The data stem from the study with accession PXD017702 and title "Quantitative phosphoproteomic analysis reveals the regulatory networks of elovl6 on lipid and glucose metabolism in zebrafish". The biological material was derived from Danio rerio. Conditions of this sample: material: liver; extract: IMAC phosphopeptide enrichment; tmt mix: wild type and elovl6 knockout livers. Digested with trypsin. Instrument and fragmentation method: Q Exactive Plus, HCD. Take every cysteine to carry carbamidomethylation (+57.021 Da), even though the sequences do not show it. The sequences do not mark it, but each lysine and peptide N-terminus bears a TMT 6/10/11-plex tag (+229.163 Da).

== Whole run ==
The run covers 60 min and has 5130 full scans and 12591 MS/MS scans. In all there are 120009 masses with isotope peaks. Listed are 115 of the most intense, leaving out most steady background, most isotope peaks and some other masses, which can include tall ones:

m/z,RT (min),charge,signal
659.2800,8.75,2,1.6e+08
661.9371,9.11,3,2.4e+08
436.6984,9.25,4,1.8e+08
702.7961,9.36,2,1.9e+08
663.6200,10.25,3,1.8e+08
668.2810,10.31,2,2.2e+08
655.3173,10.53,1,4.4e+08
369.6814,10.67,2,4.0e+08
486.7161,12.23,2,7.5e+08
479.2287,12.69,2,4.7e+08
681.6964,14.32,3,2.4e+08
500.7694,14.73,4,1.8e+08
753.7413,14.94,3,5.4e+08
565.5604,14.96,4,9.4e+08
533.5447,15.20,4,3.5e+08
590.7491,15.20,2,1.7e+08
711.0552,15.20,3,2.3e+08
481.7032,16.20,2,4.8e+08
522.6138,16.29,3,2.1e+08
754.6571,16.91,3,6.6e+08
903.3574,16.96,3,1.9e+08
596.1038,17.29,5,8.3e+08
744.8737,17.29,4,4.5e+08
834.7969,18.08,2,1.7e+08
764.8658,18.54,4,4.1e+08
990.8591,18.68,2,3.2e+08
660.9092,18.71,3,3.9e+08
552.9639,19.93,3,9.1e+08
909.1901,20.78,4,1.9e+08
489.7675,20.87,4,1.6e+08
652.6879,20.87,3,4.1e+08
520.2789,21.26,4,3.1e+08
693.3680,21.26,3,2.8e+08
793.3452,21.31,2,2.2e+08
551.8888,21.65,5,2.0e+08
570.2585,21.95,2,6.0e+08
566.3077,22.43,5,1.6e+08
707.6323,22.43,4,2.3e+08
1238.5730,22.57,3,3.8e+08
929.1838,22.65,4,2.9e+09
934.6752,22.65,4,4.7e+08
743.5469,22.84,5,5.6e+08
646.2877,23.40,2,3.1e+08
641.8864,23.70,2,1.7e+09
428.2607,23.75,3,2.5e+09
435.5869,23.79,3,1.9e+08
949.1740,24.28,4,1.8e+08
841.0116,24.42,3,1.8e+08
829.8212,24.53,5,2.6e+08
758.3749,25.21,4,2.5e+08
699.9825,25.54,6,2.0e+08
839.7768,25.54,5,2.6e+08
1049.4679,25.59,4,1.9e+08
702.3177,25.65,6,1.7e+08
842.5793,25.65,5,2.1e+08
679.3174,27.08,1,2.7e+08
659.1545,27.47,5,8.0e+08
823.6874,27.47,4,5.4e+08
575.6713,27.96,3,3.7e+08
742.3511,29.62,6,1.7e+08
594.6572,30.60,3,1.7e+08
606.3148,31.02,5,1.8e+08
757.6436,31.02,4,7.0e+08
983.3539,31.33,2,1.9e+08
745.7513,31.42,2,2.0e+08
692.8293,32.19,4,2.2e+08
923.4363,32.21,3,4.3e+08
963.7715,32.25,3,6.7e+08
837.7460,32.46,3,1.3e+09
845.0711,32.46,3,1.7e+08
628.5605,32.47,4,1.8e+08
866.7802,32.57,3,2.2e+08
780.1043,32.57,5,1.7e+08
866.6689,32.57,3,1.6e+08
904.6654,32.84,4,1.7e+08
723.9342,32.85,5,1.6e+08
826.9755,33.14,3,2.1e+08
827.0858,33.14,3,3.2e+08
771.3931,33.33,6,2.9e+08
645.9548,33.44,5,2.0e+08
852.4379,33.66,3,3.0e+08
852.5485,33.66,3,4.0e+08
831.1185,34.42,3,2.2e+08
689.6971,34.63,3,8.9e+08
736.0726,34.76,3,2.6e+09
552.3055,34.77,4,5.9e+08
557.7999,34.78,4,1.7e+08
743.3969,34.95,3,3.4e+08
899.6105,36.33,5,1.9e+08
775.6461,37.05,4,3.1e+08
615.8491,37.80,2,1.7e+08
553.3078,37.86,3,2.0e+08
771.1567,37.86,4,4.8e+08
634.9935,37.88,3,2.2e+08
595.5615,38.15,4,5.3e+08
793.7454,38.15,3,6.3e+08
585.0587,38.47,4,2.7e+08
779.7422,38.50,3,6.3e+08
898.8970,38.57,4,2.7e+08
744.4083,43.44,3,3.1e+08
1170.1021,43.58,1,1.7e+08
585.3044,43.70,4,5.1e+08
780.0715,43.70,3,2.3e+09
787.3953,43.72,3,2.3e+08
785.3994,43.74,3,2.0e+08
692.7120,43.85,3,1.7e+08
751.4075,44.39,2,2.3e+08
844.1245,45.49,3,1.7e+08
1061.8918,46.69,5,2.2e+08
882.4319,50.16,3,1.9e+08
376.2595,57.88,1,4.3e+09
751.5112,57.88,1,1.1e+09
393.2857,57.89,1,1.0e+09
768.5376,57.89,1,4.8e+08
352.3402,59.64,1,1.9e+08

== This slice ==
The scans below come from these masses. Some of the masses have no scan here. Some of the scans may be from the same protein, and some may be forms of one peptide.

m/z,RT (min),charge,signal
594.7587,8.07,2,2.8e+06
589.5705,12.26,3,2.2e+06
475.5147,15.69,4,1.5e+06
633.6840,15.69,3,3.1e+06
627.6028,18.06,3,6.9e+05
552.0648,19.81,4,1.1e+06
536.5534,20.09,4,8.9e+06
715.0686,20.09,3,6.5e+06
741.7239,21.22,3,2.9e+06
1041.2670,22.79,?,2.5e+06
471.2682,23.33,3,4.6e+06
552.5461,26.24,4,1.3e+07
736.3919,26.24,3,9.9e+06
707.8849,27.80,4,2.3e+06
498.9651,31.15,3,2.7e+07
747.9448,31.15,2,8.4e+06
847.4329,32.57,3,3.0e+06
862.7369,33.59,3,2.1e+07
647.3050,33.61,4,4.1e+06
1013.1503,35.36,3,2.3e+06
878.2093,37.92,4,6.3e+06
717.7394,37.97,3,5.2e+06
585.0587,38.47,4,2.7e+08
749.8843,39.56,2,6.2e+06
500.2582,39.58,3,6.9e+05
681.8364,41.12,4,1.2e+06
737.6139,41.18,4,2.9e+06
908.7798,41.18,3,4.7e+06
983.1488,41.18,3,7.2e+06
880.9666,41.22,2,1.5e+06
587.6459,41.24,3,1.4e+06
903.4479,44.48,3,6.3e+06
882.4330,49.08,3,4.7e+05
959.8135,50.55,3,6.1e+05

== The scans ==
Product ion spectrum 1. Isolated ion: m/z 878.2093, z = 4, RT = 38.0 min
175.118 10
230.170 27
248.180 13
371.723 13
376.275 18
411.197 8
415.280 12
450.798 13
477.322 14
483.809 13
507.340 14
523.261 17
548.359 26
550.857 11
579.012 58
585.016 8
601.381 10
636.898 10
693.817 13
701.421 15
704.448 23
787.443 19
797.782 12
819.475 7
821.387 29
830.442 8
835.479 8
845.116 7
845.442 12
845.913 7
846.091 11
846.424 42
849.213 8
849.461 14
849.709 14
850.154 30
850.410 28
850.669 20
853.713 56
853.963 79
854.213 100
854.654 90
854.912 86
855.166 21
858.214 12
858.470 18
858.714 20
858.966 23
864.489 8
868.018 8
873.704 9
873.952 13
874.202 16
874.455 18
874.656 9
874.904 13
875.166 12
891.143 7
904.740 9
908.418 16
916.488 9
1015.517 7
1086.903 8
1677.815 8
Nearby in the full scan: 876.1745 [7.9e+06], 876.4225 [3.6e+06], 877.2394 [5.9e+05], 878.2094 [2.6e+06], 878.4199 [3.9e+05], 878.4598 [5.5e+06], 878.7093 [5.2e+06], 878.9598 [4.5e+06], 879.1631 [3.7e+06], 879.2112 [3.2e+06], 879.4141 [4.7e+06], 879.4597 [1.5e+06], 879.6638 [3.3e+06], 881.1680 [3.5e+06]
Matched peaks:
175.118: y1 +R
523.261: y4 +SFN
821.387: y7 +PSN
411.197: y7++
908.418: y8 +S
1677.815: y16
371.723: b4++
830.442: b19+++
864.489: b11-H2O++
868.018: b12-H3PO4++
853.713: prec-H3PO4++++
873.704: prec-H2O++++
873.952: prec-NH3++++
230.170: whole tag
853.963: prec-H3PO4++++ 13C
854.213: prec-H3PO4++++ 13C2
874.202: prec-NH3++++ 13C
874.455: prec-NH3++++ 13C2
Best candidate: ENLRPT[Phospho]PALSKSPLGSSTNLSPSNSFNR, tentative, 50%; or ENLRPTPALSKS[Phospho]PLGSSTNLSPSNSFNR, doubtful, 30%; or ENLRPTPALS[Phospho]KSPLGSSTNLSPSNSFNR, doubtful, 10%
The site of the modification is ambiguous.

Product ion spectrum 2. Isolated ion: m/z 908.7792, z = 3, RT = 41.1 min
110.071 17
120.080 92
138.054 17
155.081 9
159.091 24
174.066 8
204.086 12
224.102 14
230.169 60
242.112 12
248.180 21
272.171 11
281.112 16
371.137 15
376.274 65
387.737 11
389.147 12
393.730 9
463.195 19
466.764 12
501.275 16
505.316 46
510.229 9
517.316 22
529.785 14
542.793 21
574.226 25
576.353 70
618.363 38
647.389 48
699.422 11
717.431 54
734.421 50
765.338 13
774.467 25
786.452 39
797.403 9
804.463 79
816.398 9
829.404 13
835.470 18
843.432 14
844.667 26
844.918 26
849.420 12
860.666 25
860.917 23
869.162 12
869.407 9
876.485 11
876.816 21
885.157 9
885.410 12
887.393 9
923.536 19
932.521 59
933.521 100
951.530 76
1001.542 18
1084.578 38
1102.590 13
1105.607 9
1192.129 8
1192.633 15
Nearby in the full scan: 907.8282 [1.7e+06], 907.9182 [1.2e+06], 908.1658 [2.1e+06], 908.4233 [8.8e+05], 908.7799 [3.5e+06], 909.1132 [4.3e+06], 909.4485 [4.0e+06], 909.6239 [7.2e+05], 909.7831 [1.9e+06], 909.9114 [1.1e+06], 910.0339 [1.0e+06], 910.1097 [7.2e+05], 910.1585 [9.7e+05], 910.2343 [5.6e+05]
Matched peaks:
376.274: y1 +K
505.316: y2 +E
576.353: y3 +A
647.389: y4 +A
734.421: y5 +S
835.470: y6 +T
932.521: y7 +P
466.764: y7++
887.393: y15++
517.316: b3 +SSL
618.363: b4 +T
717.431: b5 +V
804.463: b6 +S
951.530: b7 +F
1105.607: b9 +PG
1192.633: b10 +S
1001.542: y8-H3PO4
501.275: y8-H3PO4++
1102.590: y9-H3PO4
699.422: b5-H2O
786.452: b6-H2O
933.521: b7-H2O
923.536: a7
155.081: internal-PG
224.102: internal-PGS-H2O
242.112: internal-PGS
389.147: internal-PGSM[Oxidation]
574.226: internal-PGSM[Oxidation]GQ
120.080: F immonium
230.169: whole tag
Best candidate: SSLTVSFPGSM[Oxidation]GQTS[Phospho]PTSAAEK, confident, 98%

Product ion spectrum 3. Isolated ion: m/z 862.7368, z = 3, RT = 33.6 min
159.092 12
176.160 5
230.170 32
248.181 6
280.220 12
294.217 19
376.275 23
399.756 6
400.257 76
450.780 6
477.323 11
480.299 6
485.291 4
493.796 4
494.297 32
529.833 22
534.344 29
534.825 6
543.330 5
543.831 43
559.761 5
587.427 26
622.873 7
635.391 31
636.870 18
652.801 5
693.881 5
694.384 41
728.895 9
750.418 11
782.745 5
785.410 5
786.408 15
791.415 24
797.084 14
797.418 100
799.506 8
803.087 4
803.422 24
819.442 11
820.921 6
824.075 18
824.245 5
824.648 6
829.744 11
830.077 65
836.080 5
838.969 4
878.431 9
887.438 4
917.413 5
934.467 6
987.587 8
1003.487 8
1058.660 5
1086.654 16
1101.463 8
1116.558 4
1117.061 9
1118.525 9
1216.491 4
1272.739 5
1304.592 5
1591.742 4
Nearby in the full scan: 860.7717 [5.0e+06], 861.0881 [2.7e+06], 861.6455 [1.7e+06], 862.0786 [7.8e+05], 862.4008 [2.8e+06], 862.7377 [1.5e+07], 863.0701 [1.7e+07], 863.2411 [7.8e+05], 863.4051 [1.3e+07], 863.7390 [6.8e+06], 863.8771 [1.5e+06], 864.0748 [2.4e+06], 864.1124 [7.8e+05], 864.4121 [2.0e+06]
Matched peaks:
376.275: y1 +K
477.323: y2 +T
534.344: y3 +G
635.391: y4 +T
750.418: y5 +D
917.413: y6 +S[Phospho]
587.427: b1 +K
294.217: b1++
799.506: b3 +PD
400.257: b3++
450.780: b4++ +T
987.587: b5 +S
494.297: b5++
1086.654: b6 +V
543.831: b6++
1272.739: b7 +W
636.870: b7++
694.384: b8++ +D
819.442: y6-H3PO4
934.467: y7-H3PO4
1101.463: y8-H3PO4
1216.491: y9-H3PO4
485.291: b5-H2O++
534.825: b6-H2O++
728.895: b9-H3PO4++
786.408: b10-H3PO4++
1058.660: a6
830.077: prec-H3PO4+++
159.092: W immonium
230.170: whole tag
Best candidate: KPDTSVWDS[Phospho]DS[Phospho]DTGTK, confident, 99%

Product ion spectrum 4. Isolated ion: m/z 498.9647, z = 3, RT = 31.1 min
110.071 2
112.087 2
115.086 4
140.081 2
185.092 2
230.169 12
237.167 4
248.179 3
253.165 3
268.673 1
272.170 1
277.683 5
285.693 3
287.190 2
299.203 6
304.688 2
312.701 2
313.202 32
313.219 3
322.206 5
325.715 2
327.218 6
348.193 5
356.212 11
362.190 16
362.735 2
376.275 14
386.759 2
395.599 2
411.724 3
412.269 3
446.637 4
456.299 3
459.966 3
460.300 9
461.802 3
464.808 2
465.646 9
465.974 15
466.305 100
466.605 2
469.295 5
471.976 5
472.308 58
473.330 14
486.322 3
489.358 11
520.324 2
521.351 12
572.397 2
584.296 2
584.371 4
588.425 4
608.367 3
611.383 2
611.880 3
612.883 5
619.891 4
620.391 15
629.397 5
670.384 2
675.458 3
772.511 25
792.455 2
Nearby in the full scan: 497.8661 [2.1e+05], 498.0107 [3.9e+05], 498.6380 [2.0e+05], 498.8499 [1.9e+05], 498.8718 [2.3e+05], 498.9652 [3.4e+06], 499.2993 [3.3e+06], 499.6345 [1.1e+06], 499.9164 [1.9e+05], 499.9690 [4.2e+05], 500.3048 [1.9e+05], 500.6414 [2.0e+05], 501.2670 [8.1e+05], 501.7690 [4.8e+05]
Matched peaks:
376.275: y1 +K
489.358: y2 +L
588.425: y3 +V
675.458: y4 +S
772.511: y5 +P
386.759: y5++
464.808: y6++ +R
521.351: y7++ +L
287.190: b1 +G
362.190: b4++ +S[Phospho]LR
456.299: y6-NH3++
356.212: b2-H3PO4
469.295: b3-H3PO4
313.202: b4-H3PO4++
466.305: prec-H3PO4+++
185.092: internal-PS
112.087: R-NH3 immonium
230.169: whole tag
Best candidate: GS[Phospho]LRPSVLK, confident, 99%

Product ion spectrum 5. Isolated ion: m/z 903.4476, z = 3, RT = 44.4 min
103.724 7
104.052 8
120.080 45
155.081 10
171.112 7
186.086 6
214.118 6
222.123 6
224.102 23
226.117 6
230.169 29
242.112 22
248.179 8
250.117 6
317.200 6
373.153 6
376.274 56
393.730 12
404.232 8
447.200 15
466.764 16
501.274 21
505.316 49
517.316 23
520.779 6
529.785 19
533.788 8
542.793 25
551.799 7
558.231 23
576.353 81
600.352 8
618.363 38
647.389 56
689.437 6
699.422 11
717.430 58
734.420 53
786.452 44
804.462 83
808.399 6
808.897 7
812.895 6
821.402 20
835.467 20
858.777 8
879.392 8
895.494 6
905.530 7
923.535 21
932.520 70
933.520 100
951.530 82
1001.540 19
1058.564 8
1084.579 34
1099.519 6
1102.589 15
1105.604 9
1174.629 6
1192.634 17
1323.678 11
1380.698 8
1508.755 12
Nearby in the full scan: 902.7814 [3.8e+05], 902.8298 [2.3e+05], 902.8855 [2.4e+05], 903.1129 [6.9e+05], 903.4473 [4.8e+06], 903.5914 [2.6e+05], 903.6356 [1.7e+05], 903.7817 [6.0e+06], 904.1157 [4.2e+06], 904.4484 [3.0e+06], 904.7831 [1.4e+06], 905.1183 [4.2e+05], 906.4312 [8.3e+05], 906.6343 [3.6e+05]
Compared with scan 2, this peptide measures about 15.99 Da lighter. The peaks in common include that scan's y1, y2, y3, y4, y5, y6, y7 and y7++. Moved by the same mass, divided by the ion's charge: that scan's y15++ to 879.392.
Matched peaks:
376.274: y1 +K
505.316: y2 +E
576.353: y3 +A
647.389: y4 +A
734.420: y5 +S
835.467: y6 +T
932.520: y7 +P
466.764: y7++
1099.519: y8 +S[Phospho]
879.392: y15++
317.200: b1 +S
404.232: b2 +S
517.316: b3 +L
618.363: b4 +T
717.430: b5 +V
804.462: b6 +S
951.530: b7 +F
1105.604: b9 +PG
1192.634: b10 +S
1323.678: b11 +M
1380.698: b12 +G
1508.755: b13 +Q
1001.540: y8-H3PO4
501.274: y8-H3PO4++
1102.589: y9-H3PO4
551.799: y9-H3PO4++
600.352: b4-H2O
699.422: b5-H2O
786.452: b6-H2O
933.520: b7-H2O
1174.629: b10-H2O
689.437: a5
923.535: a7
155.081: internal-PG
186.086: internal-GQ
224.102: internal-PGS-H2O
242.112: internal-PGS
373.153: internal-PGSM
558.231: internal-PGSMGQ
104.052: M immonium
120.080: F immonium
230.169: whole tag
Best candidate: SSLTVSFPGSMGQTS[Phospho]PTSAAEK, confident, 99%

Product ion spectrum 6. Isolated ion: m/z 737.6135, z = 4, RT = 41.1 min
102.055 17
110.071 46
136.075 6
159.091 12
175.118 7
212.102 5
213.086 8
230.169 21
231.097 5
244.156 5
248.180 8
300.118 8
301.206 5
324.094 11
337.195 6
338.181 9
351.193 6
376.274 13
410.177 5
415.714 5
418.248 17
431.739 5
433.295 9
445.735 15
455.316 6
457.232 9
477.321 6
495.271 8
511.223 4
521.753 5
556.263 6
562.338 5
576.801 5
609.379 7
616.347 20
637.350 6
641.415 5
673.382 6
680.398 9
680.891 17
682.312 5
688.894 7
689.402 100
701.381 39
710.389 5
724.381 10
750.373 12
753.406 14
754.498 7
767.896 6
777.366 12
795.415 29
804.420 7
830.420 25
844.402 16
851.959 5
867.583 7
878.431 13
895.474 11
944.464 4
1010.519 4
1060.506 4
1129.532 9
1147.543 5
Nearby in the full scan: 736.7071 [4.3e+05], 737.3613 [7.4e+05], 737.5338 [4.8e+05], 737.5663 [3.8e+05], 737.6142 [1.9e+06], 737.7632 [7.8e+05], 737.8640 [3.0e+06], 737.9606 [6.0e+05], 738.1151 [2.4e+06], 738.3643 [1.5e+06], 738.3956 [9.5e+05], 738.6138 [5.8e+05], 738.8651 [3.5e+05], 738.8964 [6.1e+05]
Matched peaks:
175.118: y1 +R
338.181: y2 +Y
682.312: y5 +QSE
878.431: y7 +PV
750.373: y10++ +PKS[Phospho]
844.402: y12++ +GM
944.464: y14++ +SI
418.248: b2 +TS
701.381: b4 +PW
830.420: b5 +E
1060.506: b7 +TE
1147.543: b8 +S
795.415: y12-H3PO4++
851.959: y13-H3PO4++
895.474: y14-H3PO4++
1010.519: y16-H3PO4++
1129.532: b8-H2O
673.382: a4
102.055: E immonium
136.075: Y immonium
159.091: W immonium
230.169: whole tag
Best candidate: TSPWETESIGMPKS[Phospho]PVQSEYR, confident, 99%

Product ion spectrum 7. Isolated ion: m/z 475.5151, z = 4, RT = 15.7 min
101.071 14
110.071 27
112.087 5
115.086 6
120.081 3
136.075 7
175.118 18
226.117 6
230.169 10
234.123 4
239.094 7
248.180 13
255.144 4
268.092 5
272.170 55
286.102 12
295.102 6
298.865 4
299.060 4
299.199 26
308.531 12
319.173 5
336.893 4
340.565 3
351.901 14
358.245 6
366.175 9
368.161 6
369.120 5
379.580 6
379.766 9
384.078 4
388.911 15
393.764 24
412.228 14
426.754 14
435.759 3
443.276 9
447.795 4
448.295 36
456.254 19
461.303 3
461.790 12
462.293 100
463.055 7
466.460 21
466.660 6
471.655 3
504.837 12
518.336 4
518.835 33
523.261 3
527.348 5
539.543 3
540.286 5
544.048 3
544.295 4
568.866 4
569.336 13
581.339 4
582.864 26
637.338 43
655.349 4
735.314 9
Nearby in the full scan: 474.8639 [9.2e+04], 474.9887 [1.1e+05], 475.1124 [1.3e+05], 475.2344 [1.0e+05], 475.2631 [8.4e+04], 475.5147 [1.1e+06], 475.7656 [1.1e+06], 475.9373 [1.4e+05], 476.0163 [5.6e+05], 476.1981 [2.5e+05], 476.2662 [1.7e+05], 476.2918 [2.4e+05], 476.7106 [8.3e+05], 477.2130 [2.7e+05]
Matched peaks:
175.118: y1 +R
272.170: y2 +P
735.314: y6
368.161: y6++
358.245: b2++ +KQ
393.764: b3++ +A
462.293: b4++ +H
308.531: b4+++
518.835: b5++ +L
582.864: b6++ +Q
388.911: b6+++
255.144: y2-NH3
412.228: y4-H3PO4
540.286: y5-H3PO4
637.338: y6-H3PO4
319.173: y6-H3PO4++
226.117: internal-QP
101.071: Q immonium
110.071: H immonium
112.087: R-NH3 immonium
230.169: whole tag
Best candidate: KQAHLQPQAS[Phospho]PR, confident, 99%

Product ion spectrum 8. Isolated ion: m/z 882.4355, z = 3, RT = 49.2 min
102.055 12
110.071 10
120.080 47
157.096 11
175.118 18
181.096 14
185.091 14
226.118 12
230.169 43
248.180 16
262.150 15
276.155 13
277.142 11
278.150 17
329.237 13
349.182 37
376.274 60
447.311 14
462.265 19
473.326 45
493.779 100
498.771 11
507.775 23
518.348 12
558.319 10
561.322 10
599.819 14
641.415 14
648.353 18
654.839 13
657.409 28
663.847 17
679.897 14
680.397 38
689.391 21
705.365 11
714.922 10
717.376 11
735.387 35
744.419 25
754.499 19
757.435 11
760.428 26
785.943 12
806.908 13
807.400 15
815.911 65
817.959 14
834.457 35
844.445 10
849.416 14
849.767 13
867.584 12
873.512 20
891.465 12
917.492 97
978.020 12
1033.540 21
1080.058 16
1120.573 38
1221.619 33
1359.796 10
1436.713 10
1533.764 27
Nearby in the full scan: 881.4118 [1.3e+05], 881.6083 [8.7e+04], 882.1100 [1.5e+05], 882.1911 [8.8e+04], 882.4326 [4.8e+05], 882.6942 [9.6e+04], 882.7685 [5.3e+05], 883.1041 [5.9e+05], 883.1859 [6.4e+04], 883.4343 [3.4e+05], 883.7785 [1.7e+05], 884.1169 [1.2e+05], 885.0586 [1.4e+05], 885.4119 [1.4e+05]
Matched peaks:
175.118: y1 +R
262.150: y2 +S
349.182: y3 +S
462.265: y4 +L
689.391: y6 +NL
760.428: y7 +A
873.512: y8 +L
1033.540: y9 +C
1120.573: y10 +S
1221.619: y11 +T
1436.713: y13 +SQ
1533.764: y14 +P
815.911: y15++ +P
329.237: b1 +V
561.322: b3 +MT
648.353: b4 +S
735.387: b5 +S
834.457: b6 +V
558.319: y5-NH3
806.908: y15-H2O++
807.400: y15-NH3++
717.376: b5-H2O
917.492: b7-H3PO4
849.767: prec-H3PO4+++
157.096: internal-PS-CO
185.091: internal-PS
230.169: whole tag
Best candidate: VMTSSVT[Phospho]PPSQTSCLANLLSSR, confident, 99%

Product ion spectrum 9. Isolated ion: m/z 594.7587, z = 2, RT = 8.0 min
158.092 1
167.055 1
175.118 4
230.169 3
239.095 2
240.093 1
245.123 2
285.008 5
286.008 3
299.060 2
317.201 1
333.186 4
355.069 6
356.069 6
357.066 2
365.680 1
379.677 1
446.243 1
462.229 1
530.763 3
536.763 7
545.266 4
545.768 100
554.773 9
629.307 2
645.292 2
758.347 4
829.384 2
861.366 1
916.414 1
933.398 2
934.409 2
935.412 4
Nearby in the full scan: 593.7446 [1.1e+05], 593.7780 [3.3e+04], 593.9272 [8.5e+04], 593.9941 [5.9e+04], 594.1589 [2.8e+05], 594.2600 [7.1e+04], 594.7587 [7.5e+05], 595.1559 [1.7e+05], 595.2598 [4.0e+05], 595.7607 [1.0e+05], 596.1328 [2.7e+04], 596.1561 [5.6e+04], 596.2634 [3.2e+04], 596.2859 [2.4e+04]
Matched peaks:
175.118: y1 +R
333.186: y3 +AS
462.229: y4 +E
317.201: b1 +S
446.243: b2 +E
158.092: y1-NH3
245.123: y2-NH3
645.292: y7-H3PO4
629.307: b5-H3PO4
758.347: b6-H3PO4
829.384: b7-H3PO4
916.414: b8-H3PO4
545.768: prec-H3PO4++
230.169: whole tag
Best candidate: SEGGS[Phospho]EASR, confident, 99%

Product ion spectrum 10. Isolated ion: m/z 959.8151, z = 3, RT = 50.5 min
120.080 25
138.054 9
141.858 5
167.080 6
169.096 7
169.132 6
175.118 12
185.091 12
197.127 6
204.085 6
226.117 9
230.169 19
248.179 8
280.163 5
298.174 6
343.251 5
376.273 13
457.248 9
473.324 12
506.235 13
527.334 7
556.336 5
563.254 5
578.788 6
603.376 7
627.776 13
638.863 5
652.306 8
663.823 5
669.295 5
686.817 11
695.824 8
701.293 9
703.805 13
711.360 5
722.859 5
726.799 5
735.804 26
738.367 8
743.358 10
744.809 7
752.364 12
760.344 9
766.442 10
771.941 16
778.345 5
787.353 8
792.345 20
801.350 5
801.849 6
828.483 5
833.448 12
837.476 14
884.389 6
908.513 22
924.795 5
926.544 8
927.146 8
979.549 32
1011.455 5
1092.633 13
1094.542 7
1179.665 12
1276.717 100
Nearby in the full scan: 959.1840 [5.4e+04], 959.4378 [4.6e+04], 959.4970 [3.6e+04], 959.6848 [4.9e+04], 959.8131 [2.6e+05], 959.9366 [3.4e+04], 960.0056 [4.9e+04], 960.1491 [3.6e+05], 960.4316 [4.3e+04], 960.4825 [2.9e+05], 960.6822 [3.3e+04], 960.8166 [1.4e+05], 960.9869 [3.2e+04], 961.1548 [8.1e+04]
Matched peaks:
175.118: y1 +R
603.376: y5
766.442: y6 +Y
837.476: y7 +A
908.513: y8 +A
979.549: y9 +A
1092.633: y10 +I
1179.665: y11 +S
1276.717: y12 +P
638.863: y12++
1011.455: b6
506.235: b6++
563.254: b7++ +N
627.776: b8++ +E
701.293: b9++ +M[Oxidation]
744.809: b10++ +S
801.350: b11++ +L
556.336: b3-H3PO4
457.248: b6-H3PO4++
578.788: b8-H3PO4++
652.306: b9-H3PO4++
695.824: b10-H3PO4++
735.804: b10-H2O++
752.364: b11-H3PO4++
792.345: b11-H2O++
884.389: b13-H2O++
927.146: prec-H3PO4+++
167.080: internal-PS-H2O
185.091: internal-PS
280.163: internal-SLP-H2O
298.174: internal-SLP
230.169: whole tag
801.849: b11++ 13C
Best candidate: TRS[Phospho]LEDNEM[Oxidation]SLPSIAAAYTTILR, leaning, 70%; or T[Phospho]RSLEDNEM[Oxidation]SLPSIAAAYTTILR, doubtful, 30%
The site of the modification is ambiguous.

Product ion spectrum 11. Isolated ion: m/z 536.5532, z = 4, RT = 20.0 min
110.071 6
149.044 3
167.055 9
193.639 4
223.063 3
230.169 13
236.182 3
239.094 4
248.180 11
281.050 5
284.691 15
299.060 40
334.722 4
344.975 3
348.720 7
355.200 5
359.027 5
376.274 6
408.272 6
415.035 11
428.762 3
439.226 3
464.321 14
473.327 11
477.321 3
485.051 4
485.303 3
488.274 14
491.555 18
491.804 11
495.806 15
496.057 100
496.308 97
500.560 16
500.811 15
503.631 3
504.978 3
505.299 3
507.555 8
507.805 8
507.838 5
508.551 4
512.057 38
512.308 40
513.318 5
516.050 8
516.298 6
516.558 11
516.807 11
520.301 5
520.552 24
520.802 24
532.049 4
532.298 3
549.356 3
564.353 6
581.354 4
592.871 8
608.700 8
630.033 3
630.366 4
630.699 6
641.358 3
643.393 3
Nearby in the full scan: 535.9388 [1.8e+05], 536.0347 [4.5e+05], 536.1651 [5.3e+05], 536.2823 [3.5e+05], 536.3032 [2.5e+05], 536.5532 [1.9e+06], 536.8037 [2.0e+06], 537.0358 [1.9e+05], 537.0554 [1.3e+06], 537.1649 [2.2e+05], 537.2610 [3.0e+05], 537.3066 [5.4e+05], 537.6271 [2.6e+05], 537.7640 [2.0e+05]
Matched peaks:
376.274: y1 +K
473.327: y2 +P
464.321: y4++ +PK
507.838: y5++ +S
581.354: y6++ +M[Oxidation]
193.639: b1++ +R
549.356: y6-CH4SO++
284.691: b3-H3PO4++
348.720: b4-H3PO4++
439.226: b5-H2O++
512.057: prec-H3PO4++++
520.552: prec-CH4SO++++
532.049: prec-H2O++++
532.298: prec-NH3++++
230.169: whole tag
512.308: prec-H3PO4++++ 13C
520.802: prec-CH4SO++++ 13C
Best candidate: RIS[Phospho]QTSM[Oxidation]SPKPK, confident, 98%

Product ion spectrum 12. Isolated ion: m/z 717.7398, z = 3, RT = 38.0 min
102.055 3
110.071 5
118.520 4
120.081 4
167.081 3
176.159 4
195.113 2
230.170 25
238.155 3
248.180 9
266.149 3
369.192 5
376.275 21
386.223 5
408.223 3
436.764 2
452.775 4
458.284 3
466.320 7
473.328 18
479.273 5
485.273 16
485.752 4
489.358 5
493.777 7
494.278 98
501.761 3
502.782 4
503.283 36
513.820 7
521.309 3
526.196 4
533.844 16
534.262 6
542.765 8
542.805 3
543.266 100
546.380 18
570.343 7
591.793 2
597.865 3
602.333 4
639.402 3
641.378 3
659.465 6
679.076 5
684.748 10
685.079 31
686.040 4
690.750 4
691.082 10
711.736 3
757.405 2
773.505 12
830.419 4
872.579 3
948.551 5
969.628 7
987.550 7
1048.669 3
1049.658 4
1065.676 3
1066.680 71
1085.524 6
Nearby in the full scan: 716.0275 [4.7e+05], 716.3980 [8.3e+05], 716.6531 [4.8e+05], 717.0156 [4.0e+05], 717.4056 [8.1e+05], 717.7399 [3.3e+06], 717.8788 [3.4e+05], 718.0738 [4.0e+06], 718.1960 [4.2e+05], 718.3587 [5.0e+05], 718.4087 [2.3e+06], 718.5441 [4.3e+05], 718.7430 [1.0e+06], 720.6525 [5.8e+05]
Matched peaks:
376.275: y1 +K
489.358: y2 +L
546.380: y3 +G
659.465: y4 +L
773.505: y5 +N
872.579: y6 +V
969.628: y7 +P
1066.680: y8 +P
533.844: y8++
485.752: b4++
1085.524: b5 +D
543.266: b5++
591.793: b6++ +P
1049.658: y8-NH3
386.223: b2-H3PO4
436.764: b4-H3PO4++
987.550: b5-H3PO4
494.278: b5-H3PO4++
534.262: b5-H2O++
542.805: b6-H3PO4++
685.079: prec-H3PO4+++
711.736: prec-H2O+++
195.113: internal-PP
408.223: internal-PPVN
521.309: internal-PPVNL
602.333: internal-KED
102.055: E immonium
230.170: whole tag
Best candidate: S[Phospho]SKEDPPVNLGLK, tentative, 55%; or SS[Phospho]KEDPPVNLGLK, tentative, 40%
The site of the modification is ambiguous.

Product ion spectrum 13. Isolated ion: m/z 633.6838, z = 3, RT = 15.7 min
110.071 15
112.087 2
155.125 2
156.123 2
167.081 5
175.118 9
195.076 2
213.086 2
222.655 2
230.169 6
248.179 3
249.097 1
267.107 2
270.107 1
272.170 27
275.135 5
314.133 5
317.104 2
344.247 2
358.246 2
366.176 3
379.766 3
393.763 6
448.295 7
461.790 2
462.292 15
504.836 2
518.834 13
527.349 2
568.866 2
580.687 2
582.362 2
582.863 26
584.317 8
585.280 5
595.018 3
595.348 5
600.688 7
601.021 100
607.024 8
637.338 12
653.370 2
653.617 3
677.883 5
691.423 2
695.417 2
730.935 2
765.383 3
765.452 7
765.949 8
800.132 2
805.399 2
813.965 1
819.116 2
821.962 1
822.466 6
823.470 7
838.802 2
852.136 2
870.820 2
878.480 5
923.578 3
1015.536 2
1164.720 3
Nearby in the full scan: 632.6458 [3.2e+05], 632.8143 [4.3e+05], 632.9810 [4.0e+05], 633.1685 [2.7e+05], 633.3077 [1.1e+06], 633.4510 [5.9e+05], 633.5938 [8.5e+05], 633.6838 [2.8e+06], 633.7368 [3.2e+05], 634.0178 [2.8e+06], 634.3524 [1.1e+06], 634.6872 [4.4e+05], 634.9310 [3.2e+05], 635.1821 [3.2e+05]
The same neutral mass as scan 7, at another charge and at about the same time. Shared peaks include scan 7's b2++, b3++, b4++, b5++, b6++, y1 and y2.
Matched peaks:
175.118: y1 +R
272.170: y2 +P
358.246: b2++ +KQ
393.763: b3++ +A
923.578: b4 +H
462.292: b4++
518.834: b5++ +L
1164.720: b6 +Q
582.863: b6++
695.417: b8++ +PQ
730.935: b9++ +A
637.338: y6-H3PO4
878.480: y8-H3PO4
1015.536: y9-H3PO4
765.452: b10-H3PO4++
601.021: prec-H3PO4+++
110.071: H immonium
112.087: R-NH3 immonium
230.169: whole tag
765.949: b10-H3PO4++ 13C
Best candidate: KQAHLQPQAS[Phospho]PR, confident, 99%

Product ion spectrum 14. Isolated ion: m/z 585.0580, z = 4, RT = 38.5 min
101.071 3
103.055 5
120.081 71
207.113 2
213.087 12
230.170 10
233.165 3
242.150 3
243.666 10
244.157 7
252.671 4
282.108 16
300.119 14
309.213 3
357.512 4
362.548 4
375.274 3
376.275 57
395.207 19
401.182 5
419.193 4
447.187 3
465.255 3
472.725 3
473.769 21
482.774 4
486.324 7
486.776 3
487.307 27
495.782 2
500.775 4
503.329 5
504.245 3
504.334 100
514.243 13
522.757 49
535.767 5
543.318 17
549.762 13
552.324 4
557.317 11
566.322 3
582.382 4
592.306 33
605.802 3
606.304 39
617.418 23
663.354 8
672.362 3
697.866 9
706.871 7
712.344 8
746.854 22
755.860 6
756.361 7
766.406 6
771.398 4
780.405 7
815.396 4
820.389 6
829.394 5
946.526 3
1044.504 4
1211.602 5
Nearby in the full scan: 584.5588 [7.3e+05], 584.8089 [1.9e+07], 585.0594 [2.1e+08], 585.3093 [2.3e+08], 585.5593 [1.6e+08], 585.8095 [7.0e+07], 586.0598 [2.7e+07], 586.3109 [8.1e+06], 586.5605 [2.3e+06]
Matched peaks: none made
Best candidate: unassigned

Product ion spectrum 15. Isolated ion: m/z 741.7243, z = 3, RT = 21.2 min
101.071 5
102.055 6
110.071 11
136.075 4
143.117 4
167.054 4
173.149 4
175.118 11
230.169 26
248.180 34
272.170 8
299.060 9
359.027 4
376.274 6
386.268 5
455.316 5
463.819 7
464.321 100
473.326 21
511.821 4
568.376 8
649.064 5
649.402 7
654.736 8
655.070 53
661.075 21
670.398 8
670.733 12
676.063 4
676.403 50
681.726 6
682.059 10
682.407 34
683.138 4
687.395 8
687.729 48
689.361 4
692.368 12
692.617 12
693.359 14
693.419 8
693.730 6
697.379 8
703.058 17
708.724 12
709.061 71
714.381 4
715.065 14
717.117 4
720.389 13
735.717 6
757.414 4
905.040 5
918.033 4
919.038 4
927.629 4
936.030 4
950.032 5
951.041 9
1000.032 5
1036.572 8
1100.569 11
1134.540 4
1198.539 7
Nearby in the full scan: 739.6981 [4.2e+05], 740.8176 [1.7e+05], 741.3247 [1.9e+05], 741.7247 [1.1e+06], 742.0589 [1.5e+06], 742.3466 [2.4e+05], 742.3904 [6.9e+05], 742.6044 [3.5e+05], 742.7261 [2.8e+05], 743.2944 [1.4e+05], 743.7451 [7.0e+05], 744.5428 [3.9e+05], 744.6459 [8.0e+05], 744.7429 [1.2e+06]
Matched peaks:
376.274: y1 +K
473.326: y2 +P
927.629: y4 +PK
464.321: y4++
386.268: b1 +R
455.316: y2-H2O
568.376: b3-H3PO4
1198.539: b8-H3PO4
709.061: prec-H3PO4+++
720.389: prec-CH4SO+++
735.717: prec-H2O+++
101.071: Q immonium
230.169: whole tag
Best candidate: RIS[Phospho]QTSM[Oxidation]S[Phospho]PKPK, tentative, 40%; or RISQTS[Phospho]M[Oxidation]S[Phospho]PKPK, doubtful, 20%; or RISQT[Phospho]SM[Oxidation]S[Phospho]PKPK, doubtful, 15%; or RIS[Phospho]QTS[Phospho]M[Oxidation]SPKPK, doubtful, 10%
The site of the modification is ambiguous.

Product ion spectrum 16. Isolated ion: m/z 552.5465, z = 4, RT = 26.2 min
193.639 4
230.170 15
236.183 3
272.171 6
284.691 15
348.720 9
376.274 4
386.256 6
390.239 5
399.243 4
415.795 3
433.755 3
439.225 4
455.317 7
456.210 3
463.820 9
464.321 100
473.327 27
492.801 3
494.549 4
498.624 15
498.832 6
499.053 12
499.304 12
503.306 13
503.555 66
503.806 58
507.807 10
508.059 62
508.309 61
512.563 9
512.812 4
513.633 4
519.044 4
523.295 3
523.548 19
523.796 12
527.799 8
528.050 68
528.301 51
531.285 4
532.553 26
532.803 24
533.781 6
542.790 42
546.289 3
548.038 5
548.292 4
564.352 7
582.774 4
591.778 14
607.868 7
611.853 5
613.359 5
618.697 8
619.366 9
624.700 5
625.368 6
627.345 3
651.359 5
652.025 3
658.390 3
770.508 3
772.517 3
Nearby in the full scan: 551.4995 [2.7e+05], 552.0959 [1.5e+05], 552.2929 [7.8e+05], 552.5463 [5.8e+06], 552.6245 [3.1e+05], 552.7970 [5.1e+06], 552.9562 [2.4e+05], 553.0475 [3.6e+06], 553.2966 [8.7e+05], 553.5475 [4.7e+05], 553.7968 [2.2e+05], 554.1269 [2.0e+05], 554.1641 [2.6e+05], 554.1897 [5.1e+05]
Compared with scan 11, the neutral mass is about 63.97 Da heavier. Recurring here: scan 11's b1++, y1, y2 and y4++.
Matched peaks:
376.274: y1 +K
473.327: y2 +P
415.795: y3++ +K
464.321: y4++ +P
193.639: b1++ +R
455.317: y2-H2O
498.832: y5-H3PO4++
564.352: y6-H3PO4++
607.868: y7-H3PO4++
658.390: y8-H3PO4++
284.691: b3-H3PO4++
348.720: b4-H3PO4++
399.243: b5-H3PO4++
439.225: b5-H2O++
591.778: b8-H3PO4++
528.050: prec-H3PO4++++
548.038: prec-H2O++++
548.292: prec-NH3++++
230.170: whole tag
528.301: prec-H3PO4++++ 13C
Best candidate: RIS[Phospho]QTSMS[Phospho]PKPK, confident, 98%

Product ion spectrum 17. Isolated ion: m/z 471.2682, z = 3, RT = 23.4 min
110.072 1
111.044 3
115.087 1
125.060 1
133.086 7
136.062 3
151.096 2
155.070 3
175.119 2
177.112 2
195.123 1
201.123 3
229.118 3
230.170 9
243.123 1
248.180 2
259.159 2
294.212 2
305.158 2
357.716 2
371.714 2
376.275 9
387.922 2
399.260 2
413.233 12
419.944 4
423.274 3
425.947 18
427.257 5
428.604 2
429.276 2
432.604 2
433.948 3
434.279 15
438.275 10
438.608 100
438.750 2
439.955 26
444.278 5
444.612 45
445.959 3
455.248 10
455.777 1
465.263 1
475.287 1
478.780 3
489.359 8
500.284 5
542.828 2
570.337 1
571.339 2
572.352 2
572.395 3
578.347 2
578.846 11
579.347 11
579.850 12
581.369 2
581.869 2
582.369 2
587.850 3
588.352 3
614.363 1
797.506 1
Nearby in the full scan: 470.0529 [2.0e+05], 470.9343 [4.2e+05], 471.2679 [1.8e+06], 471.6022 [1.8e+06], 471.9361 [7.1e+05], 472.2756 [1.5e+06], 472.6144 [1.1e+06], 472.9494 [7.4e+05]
Matched peaks:
376.275: y1 +K
489.359: y2 +L
259.159: b2++ +MR
614.363: b3 +P
371.714: b4++ +Q
572.395: y3-H3PO4
797.506: y5-H3PO4
399.260: y5-H3PO4++
500.284: b2-NH3
413.233: b5-H3PO4++
438.608: prec-H3PO4+++
465.263: prec-H2O+++
230.170: whole tag
Best candidate: MRPQT[Phospho]LK, confident, 99%

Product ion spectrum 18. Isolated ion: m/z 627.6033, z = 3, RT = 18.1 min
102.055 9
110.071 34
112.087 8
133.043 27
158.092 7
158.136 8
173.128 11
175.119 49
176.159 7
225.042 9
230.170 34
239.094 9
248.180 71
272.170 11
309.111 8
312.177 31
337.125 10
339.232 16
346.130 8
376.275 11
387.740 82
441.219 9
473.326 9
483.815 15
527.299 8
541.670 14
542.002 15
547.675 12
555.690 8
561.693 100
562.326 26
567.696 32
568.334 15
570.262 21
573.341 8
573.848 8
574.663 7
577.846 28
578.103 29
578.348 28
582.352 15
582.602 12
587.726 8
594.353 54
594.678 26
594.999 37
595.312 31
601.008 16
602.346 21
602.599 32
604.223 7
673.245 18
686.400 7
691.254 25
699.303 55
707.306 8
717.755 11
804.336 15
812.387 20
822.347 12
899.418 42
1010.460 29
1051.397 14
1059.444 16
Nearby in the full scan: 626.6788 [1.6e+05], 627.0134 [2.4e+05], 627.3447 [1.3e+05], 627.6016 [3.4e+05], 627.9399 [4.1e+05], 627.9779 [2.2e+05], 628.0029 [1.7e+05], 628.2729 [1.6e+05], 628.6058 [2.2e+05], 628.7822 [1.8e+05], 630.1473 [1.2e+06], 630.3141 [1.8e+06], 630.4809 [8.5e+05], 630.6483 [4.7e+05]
Matched peaks: none made
Best candidate: unknown

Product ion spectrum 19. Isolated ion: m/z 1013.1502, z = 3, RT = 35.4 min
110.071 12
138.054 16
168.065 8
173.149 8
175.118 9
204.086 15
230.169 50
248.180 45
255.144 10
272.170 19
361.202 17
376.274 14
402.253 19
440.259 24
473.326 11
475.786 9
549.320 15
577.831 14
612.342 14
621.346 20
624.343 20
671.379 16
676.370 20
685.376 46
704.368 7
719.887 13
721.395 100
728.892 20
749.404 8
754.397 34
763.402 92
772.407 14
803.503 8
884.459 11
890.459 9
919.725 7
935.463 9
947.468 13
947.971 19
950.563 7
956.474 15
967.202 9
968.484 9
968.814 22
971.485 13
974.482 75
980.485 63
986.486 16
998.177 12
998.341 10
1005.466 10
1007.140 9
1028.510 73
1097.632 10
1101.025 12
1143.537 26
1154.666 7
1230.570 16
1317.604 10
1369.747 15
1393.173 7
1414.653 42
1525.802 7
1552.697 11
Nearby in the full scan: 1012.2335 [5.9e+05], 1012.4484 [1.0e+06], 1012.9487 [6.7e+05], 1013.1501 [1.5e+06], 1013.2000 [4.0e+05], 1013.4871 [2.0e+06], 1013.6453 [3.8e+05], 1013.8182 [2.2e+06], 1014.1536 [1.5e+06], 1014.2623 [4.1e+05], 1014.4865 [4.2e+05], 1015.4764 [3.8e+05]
Matched peaks:
175.118: y1 +R
272.170: y2 +P
440.259: y4 +PA
624.343: y6 +PS
721.395: y7 +P
361.202: y7++
884.459: y8 +Y
971.485: y9 +S
1028.510: y10 +G
1143.537: y11 +N[Deamidated]
1230.570: y12 +S
803.503: b3 +SKE
402.253: b3++
950.563: b4 +F
475.786: b4++
1097.632: b5 +F
549.320: b5++
577.831: b6++ +G
621.346: b7++ +S
1369.747: b8 +Q
685.376: b8++
728.892: b9++ +S
772.407: b10++ +S
1005.466: b14++
255.144: y2-NH3
704.368: y7-NH3
612.342: b7-H2O++
676.370: b8-H2O++
719.887: b9-H2O++
1525.802: b10-H2O
763.402: b10-H2O++
956.474: b14-H3PO4++
980.485: prec-H3PO4+++
1007.140: prec-H2O+++
230.169: whole tag
Best candidate: SKEFFGSQSSPS[Phospho]SN[Deamidated]GSYPPSPAPR, fairly confident, 90%

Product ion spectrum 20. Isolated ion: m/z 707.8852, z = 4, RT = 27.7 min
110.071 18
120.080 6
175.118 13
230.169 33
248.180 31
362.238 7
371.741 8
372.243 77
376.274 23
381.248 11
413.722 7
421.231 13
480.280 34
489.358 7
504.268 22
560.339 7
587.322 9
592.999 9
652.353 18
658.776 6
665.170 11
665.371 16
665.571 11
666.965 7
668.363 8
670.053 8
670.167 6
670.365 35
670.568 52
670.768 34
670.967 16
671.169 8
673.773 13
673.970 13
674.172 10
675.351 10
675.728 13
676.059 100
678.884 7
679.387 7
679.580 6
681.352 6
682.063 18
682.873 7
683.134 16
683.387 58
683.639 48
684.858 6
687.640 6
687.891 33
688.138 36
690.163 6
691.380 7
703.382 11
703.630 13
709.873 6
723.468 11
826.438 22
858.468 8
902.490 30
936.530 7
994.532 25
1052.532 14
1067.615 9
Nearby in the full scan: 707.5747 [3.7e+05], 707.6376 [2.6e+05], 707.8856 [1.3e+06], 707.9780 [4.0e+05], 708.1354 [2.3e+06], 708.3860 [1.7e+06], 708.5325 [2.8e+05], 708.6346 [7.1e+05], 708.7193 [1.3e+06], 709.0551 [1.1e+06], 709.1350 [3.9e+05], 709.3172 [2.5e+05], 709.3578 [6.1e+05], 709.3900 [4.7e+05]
Matched peaks:
175.118: y1 +R
826.438: y7
413.722: y7++
1052.532: y9 +PE
902.490: y14++
994.532: y16++ +PS
421.231: b3++ +SKS[Phospho]
592.999: b10+++
668.363: b12+++ +PE
372.243: b3-H3PO4++
683.387: prec-H3PO4++++
703.382: prec-H2O++++
703.630: prec-NH3++++
230.169: whole tag
683.639: prec-H3PO4++++ 13C
Best candidate: SKS[Phospho]PSPPKAEPEPPQLSER, leaning, 75%; or S[Phospho]KSPSPPKAEPEPPQLSER, doubtful, 10%
The site of the modification is ambiguous.

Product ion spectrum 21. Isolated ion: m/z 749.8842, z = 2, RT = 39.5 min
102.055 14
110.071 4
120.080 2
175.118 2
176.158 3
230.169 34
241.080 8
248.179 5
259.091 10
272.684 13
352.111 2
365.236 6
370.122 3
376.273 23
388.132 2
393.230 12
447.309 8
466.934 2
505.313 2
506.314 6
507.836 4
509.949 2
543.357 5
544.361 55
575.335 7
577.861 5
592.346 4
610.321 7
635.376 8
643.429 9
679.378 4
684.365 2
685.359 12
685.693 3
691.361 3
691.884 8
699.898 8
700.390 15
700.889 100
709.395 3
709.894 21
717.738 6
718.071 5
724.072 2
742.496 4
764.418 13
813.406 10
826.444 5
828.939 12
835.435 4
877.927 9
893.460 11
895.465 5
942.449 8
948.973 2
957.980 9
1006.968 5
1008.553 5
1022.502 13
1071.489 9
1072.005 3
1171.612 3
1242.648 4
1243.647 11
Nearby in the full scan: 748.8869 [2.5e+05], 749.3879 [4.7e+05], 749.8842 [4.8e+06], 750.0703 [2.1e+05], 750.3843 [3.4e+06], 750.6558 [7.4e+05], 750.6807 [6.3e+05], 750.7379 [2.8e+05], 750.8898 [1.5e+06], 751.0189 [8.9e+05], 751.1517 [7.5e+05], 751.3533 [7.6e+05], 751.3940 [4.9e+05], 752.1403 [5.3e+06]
Matched peaks:
376.273: y1 +K
505.313: y2 +E
592.346: y3 +S
679.378: y4 +S
826.444: y5 +F
393.230: b1 +Y
506.314: b2 +L
895.465: y6-H3PO4
1008.553: y7-H3PO4
575.335: b3-H3PO4
365.236: a1
700.889: prec-H3PO4++
102.055: E immonium
120.080: F immonium
230.169: whole tag
Best candidate: YLS[Phospho]FSSEK, confident, 99%

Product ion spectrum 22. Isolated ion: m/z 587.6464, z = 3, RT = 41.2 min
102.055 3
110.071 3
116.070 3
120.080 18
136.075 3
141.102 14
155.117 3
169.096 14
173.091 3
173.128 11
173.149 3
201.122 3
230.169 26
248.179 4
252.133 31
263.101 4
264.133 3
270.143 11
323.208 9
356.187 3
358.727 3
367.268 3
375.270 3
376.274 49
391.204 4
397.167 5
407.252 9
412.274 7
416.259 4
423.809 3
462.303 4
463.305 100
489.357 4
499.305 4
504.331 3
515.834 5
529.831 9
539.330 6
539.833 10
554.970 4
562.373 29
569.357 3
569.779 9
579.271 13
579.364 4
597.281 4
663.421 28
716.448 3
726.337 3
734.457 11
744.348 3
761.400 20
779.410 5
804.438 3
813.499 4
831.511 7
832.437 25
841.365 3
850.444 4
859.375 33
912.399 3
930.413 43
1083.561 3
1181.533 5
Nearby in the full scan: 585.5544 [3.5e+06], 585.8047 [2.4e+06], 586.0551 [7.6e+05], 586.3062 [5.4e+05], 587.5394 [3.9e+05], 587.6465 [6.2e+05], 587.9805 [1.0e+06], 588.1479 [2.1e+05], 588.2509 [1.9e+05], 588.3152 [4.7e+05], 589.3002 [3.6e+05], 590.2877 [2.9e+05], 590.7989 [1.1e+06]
Matched peaks:
376.274: y1 +K
463.305: y2 +S
562.373: y3 +V
663.421: y4 +T
734.457: y5 +A
831.511: y6 +P
416.259: y6++
397.167: b1 +S[Phospho]
597.281: b3 +LS
744.348: b4 +F
859.375: b5 +D
930.413: b6 +A
323.208: y4-H2O++
716.448: y5-H2O
358.727: y5-H2O++
813.499: y6-H2O
407.252: y6-H2O++
412.274: b2-H3PO4
499.305: b3-H3PO4
579.271: b3-H2O
726.337: b4-H2O
761.400: b5-H3PO4
841.365: b5-H2O
832.437: b6-H3PO4
912.399: b6-H2O
1181.533: b9-H2O
141.102: internal-AP-CO
169.096: internal-AP
173.091: internal-AT
173.128: internal-LS-CO
201.122: internal-LS
252.133: internal-PAT-H2O
263.101: internal-FD
270.143: internal-PAT
120.080: F immonium
230.169: whole tag
Best candidate: S[Phospho]LSFDAPATVSK, confident, 99%

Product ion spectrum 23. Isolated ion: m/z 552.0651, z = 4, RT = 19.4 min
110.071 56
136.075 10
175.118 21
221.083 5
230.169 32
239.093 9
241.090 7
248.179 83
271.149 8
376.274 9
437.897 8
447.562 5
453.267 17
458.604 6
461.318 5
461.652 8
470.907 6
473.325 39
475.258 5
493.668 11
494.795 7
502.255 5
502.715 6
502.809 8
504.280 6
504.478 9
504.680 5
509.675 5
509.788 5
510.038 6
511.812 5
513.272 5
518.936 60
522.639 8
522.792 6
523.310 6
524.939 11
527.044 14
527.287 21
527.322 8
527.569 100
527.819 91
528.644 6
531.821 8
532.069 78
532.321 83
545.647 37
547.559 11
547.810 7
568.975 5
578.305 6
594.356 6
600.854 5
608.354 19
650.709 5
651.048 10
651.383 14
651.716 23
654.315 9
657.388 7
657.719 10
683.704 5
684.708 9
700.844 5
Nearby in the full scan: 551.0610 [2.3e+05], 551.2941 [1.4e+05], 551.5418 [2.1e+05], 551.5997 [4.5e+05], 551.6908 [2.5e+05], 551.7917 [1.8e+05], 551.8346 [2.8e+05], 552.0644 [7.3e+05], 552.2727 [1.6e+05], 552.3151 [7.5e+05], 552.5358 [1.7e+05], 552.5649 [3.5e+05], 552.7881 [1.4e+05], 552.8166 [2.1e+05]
Matched peaks:
376.274: y1 +K
473.325: y2 +P
494.795: b5++
608.354: b7++ +NI
522.639: b10+++ +PPR
578.305: b11+++ +S[Phospho]
527.569: prec-H3PO4++++
547.559: prec-H2O++++
547.810: prec-NH3++++
230.169: whole tag
527.819: prec-H3PO4++++ 13C
Best candidate: SGKEQNIPPRS[Phospho]PK, fairly confident, 90%

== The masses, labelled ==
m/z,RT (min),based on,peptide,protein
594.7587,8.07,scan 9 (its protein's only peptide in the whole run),SEGGS[Phospho]EASR,usp5 (rests on one peptide)
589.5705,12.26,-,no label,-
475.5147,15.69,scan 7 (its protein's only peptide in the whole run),KQAHLQPQAS[Phospho]PR,ptpn13 (rests on one peptide)
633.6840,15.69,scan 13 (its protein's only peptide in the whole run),KQAHLQPQAS[Phospho]PR,ptpn13 (rests on one peptide)
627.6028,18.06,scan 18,no label,-
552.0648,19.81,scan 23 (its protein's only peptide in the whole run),SGKEQNIPPRS[Phospho]PK,larp4ab (rests on one peptide)
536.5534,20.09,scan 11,RIS[Phospho]QTSM[Oxidation]SPKPK,eps15l1b
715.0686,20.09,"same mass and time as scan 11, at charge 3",RIS[Phospho]QTSM[Oxidation]SPKPK,eps15l1b
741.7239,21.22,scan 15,RIS[Phospho]QTSM[Oxidation]S[Phospho]PKPK (only a guess),"eps15l1b, if the peptide is right"
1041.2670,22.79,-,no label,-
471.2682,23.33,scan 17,MRPQT[Phospho]LK,eps8l2
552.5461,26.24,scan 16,RIS[Phospho]QTSMS[Phospho]PKPK,eps15l1b
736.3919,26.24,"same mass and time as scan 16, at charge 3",RIS[Phospho]QTSMS[Phospho]PKPK,eps15l1b
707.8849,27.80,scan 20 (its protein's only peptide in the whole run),SKS[Phospho]PSPPKAEPEPPQLSER (site uncertain),pold4 (rests on one peptide)
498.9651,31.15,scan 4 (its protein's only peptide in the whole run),GS[Phospho]LRPSVLK,adob (rests on one peptide)
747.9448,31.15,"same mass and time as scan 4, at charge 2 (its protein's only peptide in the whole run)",GS[Phospho]LRPSVLK,adob (rests on one peptide)
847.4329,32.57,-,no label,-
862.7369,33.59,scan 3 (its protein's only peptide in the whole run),KPDTSVWDS[Phospho]DS[Phospho]DTGTK,top2b (rests on one peptide)
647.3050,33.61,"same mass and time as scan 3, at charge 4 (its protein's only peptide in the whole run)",KPDTSVWDS[Phospho]DS[Phospho]DTGTK,top2b (rests on one peptide)
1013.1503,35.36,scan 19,SKEFFGSQSSPS[Phospho]SN[Deamidated]GSYPPSPAPR,eps8l2
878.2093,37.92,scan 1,ENLRPT[Phospho]PALSKSPLGSSTNLSPSNSFNR (site uncertain),eps15l1b
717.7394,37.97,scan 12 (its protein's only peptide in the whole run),S[Phospho]SKEDPPVNLGLK (site uncertain),trim35-20 (rests on one peptide)
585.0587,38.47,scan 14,no label,-
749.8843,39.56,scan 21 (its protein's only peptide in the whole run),YLS[Phospho]FSSEK,pak2b (rests on one peptide)
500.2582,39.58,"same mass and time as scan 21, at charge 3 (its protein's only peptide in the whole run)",YLS[Phospho]FSSEK,pak2b (rests on one peptide)
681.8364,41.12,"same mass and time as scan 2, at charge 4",SSLTVSFPGSM[Oxidation]GQTS[Phospho]PTSAAEK,mlxipl
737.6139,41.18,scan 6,TSPWETESIGMPKS[Phospho]PVQSEYR,eps8l2
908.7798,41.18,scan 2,SSLTVSFPGSM[Oxidation]GQTS[Phospho]PTSAAEK,mlxipl
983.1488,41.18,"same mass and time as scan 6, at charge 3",TSPWETESIGMPKS[Phospho]PVQSEYR,eps8l2
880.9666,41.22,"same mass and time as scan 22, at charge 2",S[Phospho]LSFDAPATVSK,mlxipl
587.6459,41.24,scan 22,S[Phospho]LSFDAPATVSK,mlxipl
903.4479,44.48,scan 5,SSLTVSFPGSMGQTS[Phospho]PTSAAEK,mlxipl
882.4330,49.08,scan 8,VMTSSVT[Phospho]PPSQTSCLANLLSSR,mlxipl
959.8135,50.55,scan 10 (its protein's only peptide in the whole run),TRS[Phospho]LEDNEM[Oxidation]SLPSIAAAYTTILR (site uncertain),gch1 (rests on one peptide)

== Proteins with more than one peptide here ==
- Scans 1, 11 and 16: 2 peptides of Epidermal growth factor receptor substrate 15-like 1 isoform X1 (eps15l1b, A0AC58I0W2). These scans cover residues 238-265 and 718-729 of its 881 residues. Scan 15 may belong here too.
- Scans 2, 5, 8 and 22: 3 peptides of Carbohydrate-responsive element-binding protein-like (mlxipl, A0A0R5P9V6). These scans cover residues 547-568, 575-586 and 674-695 of its 913 residues.
- Scans 6, 17 and 19: 3 peptides of Epidermal growth factor receptor kinase substrate 8-like protein 2 isoform X1 (eps8l2, A0AC58IWP4). These scans cover residues 174-180 and 413-457 of its 670 residues.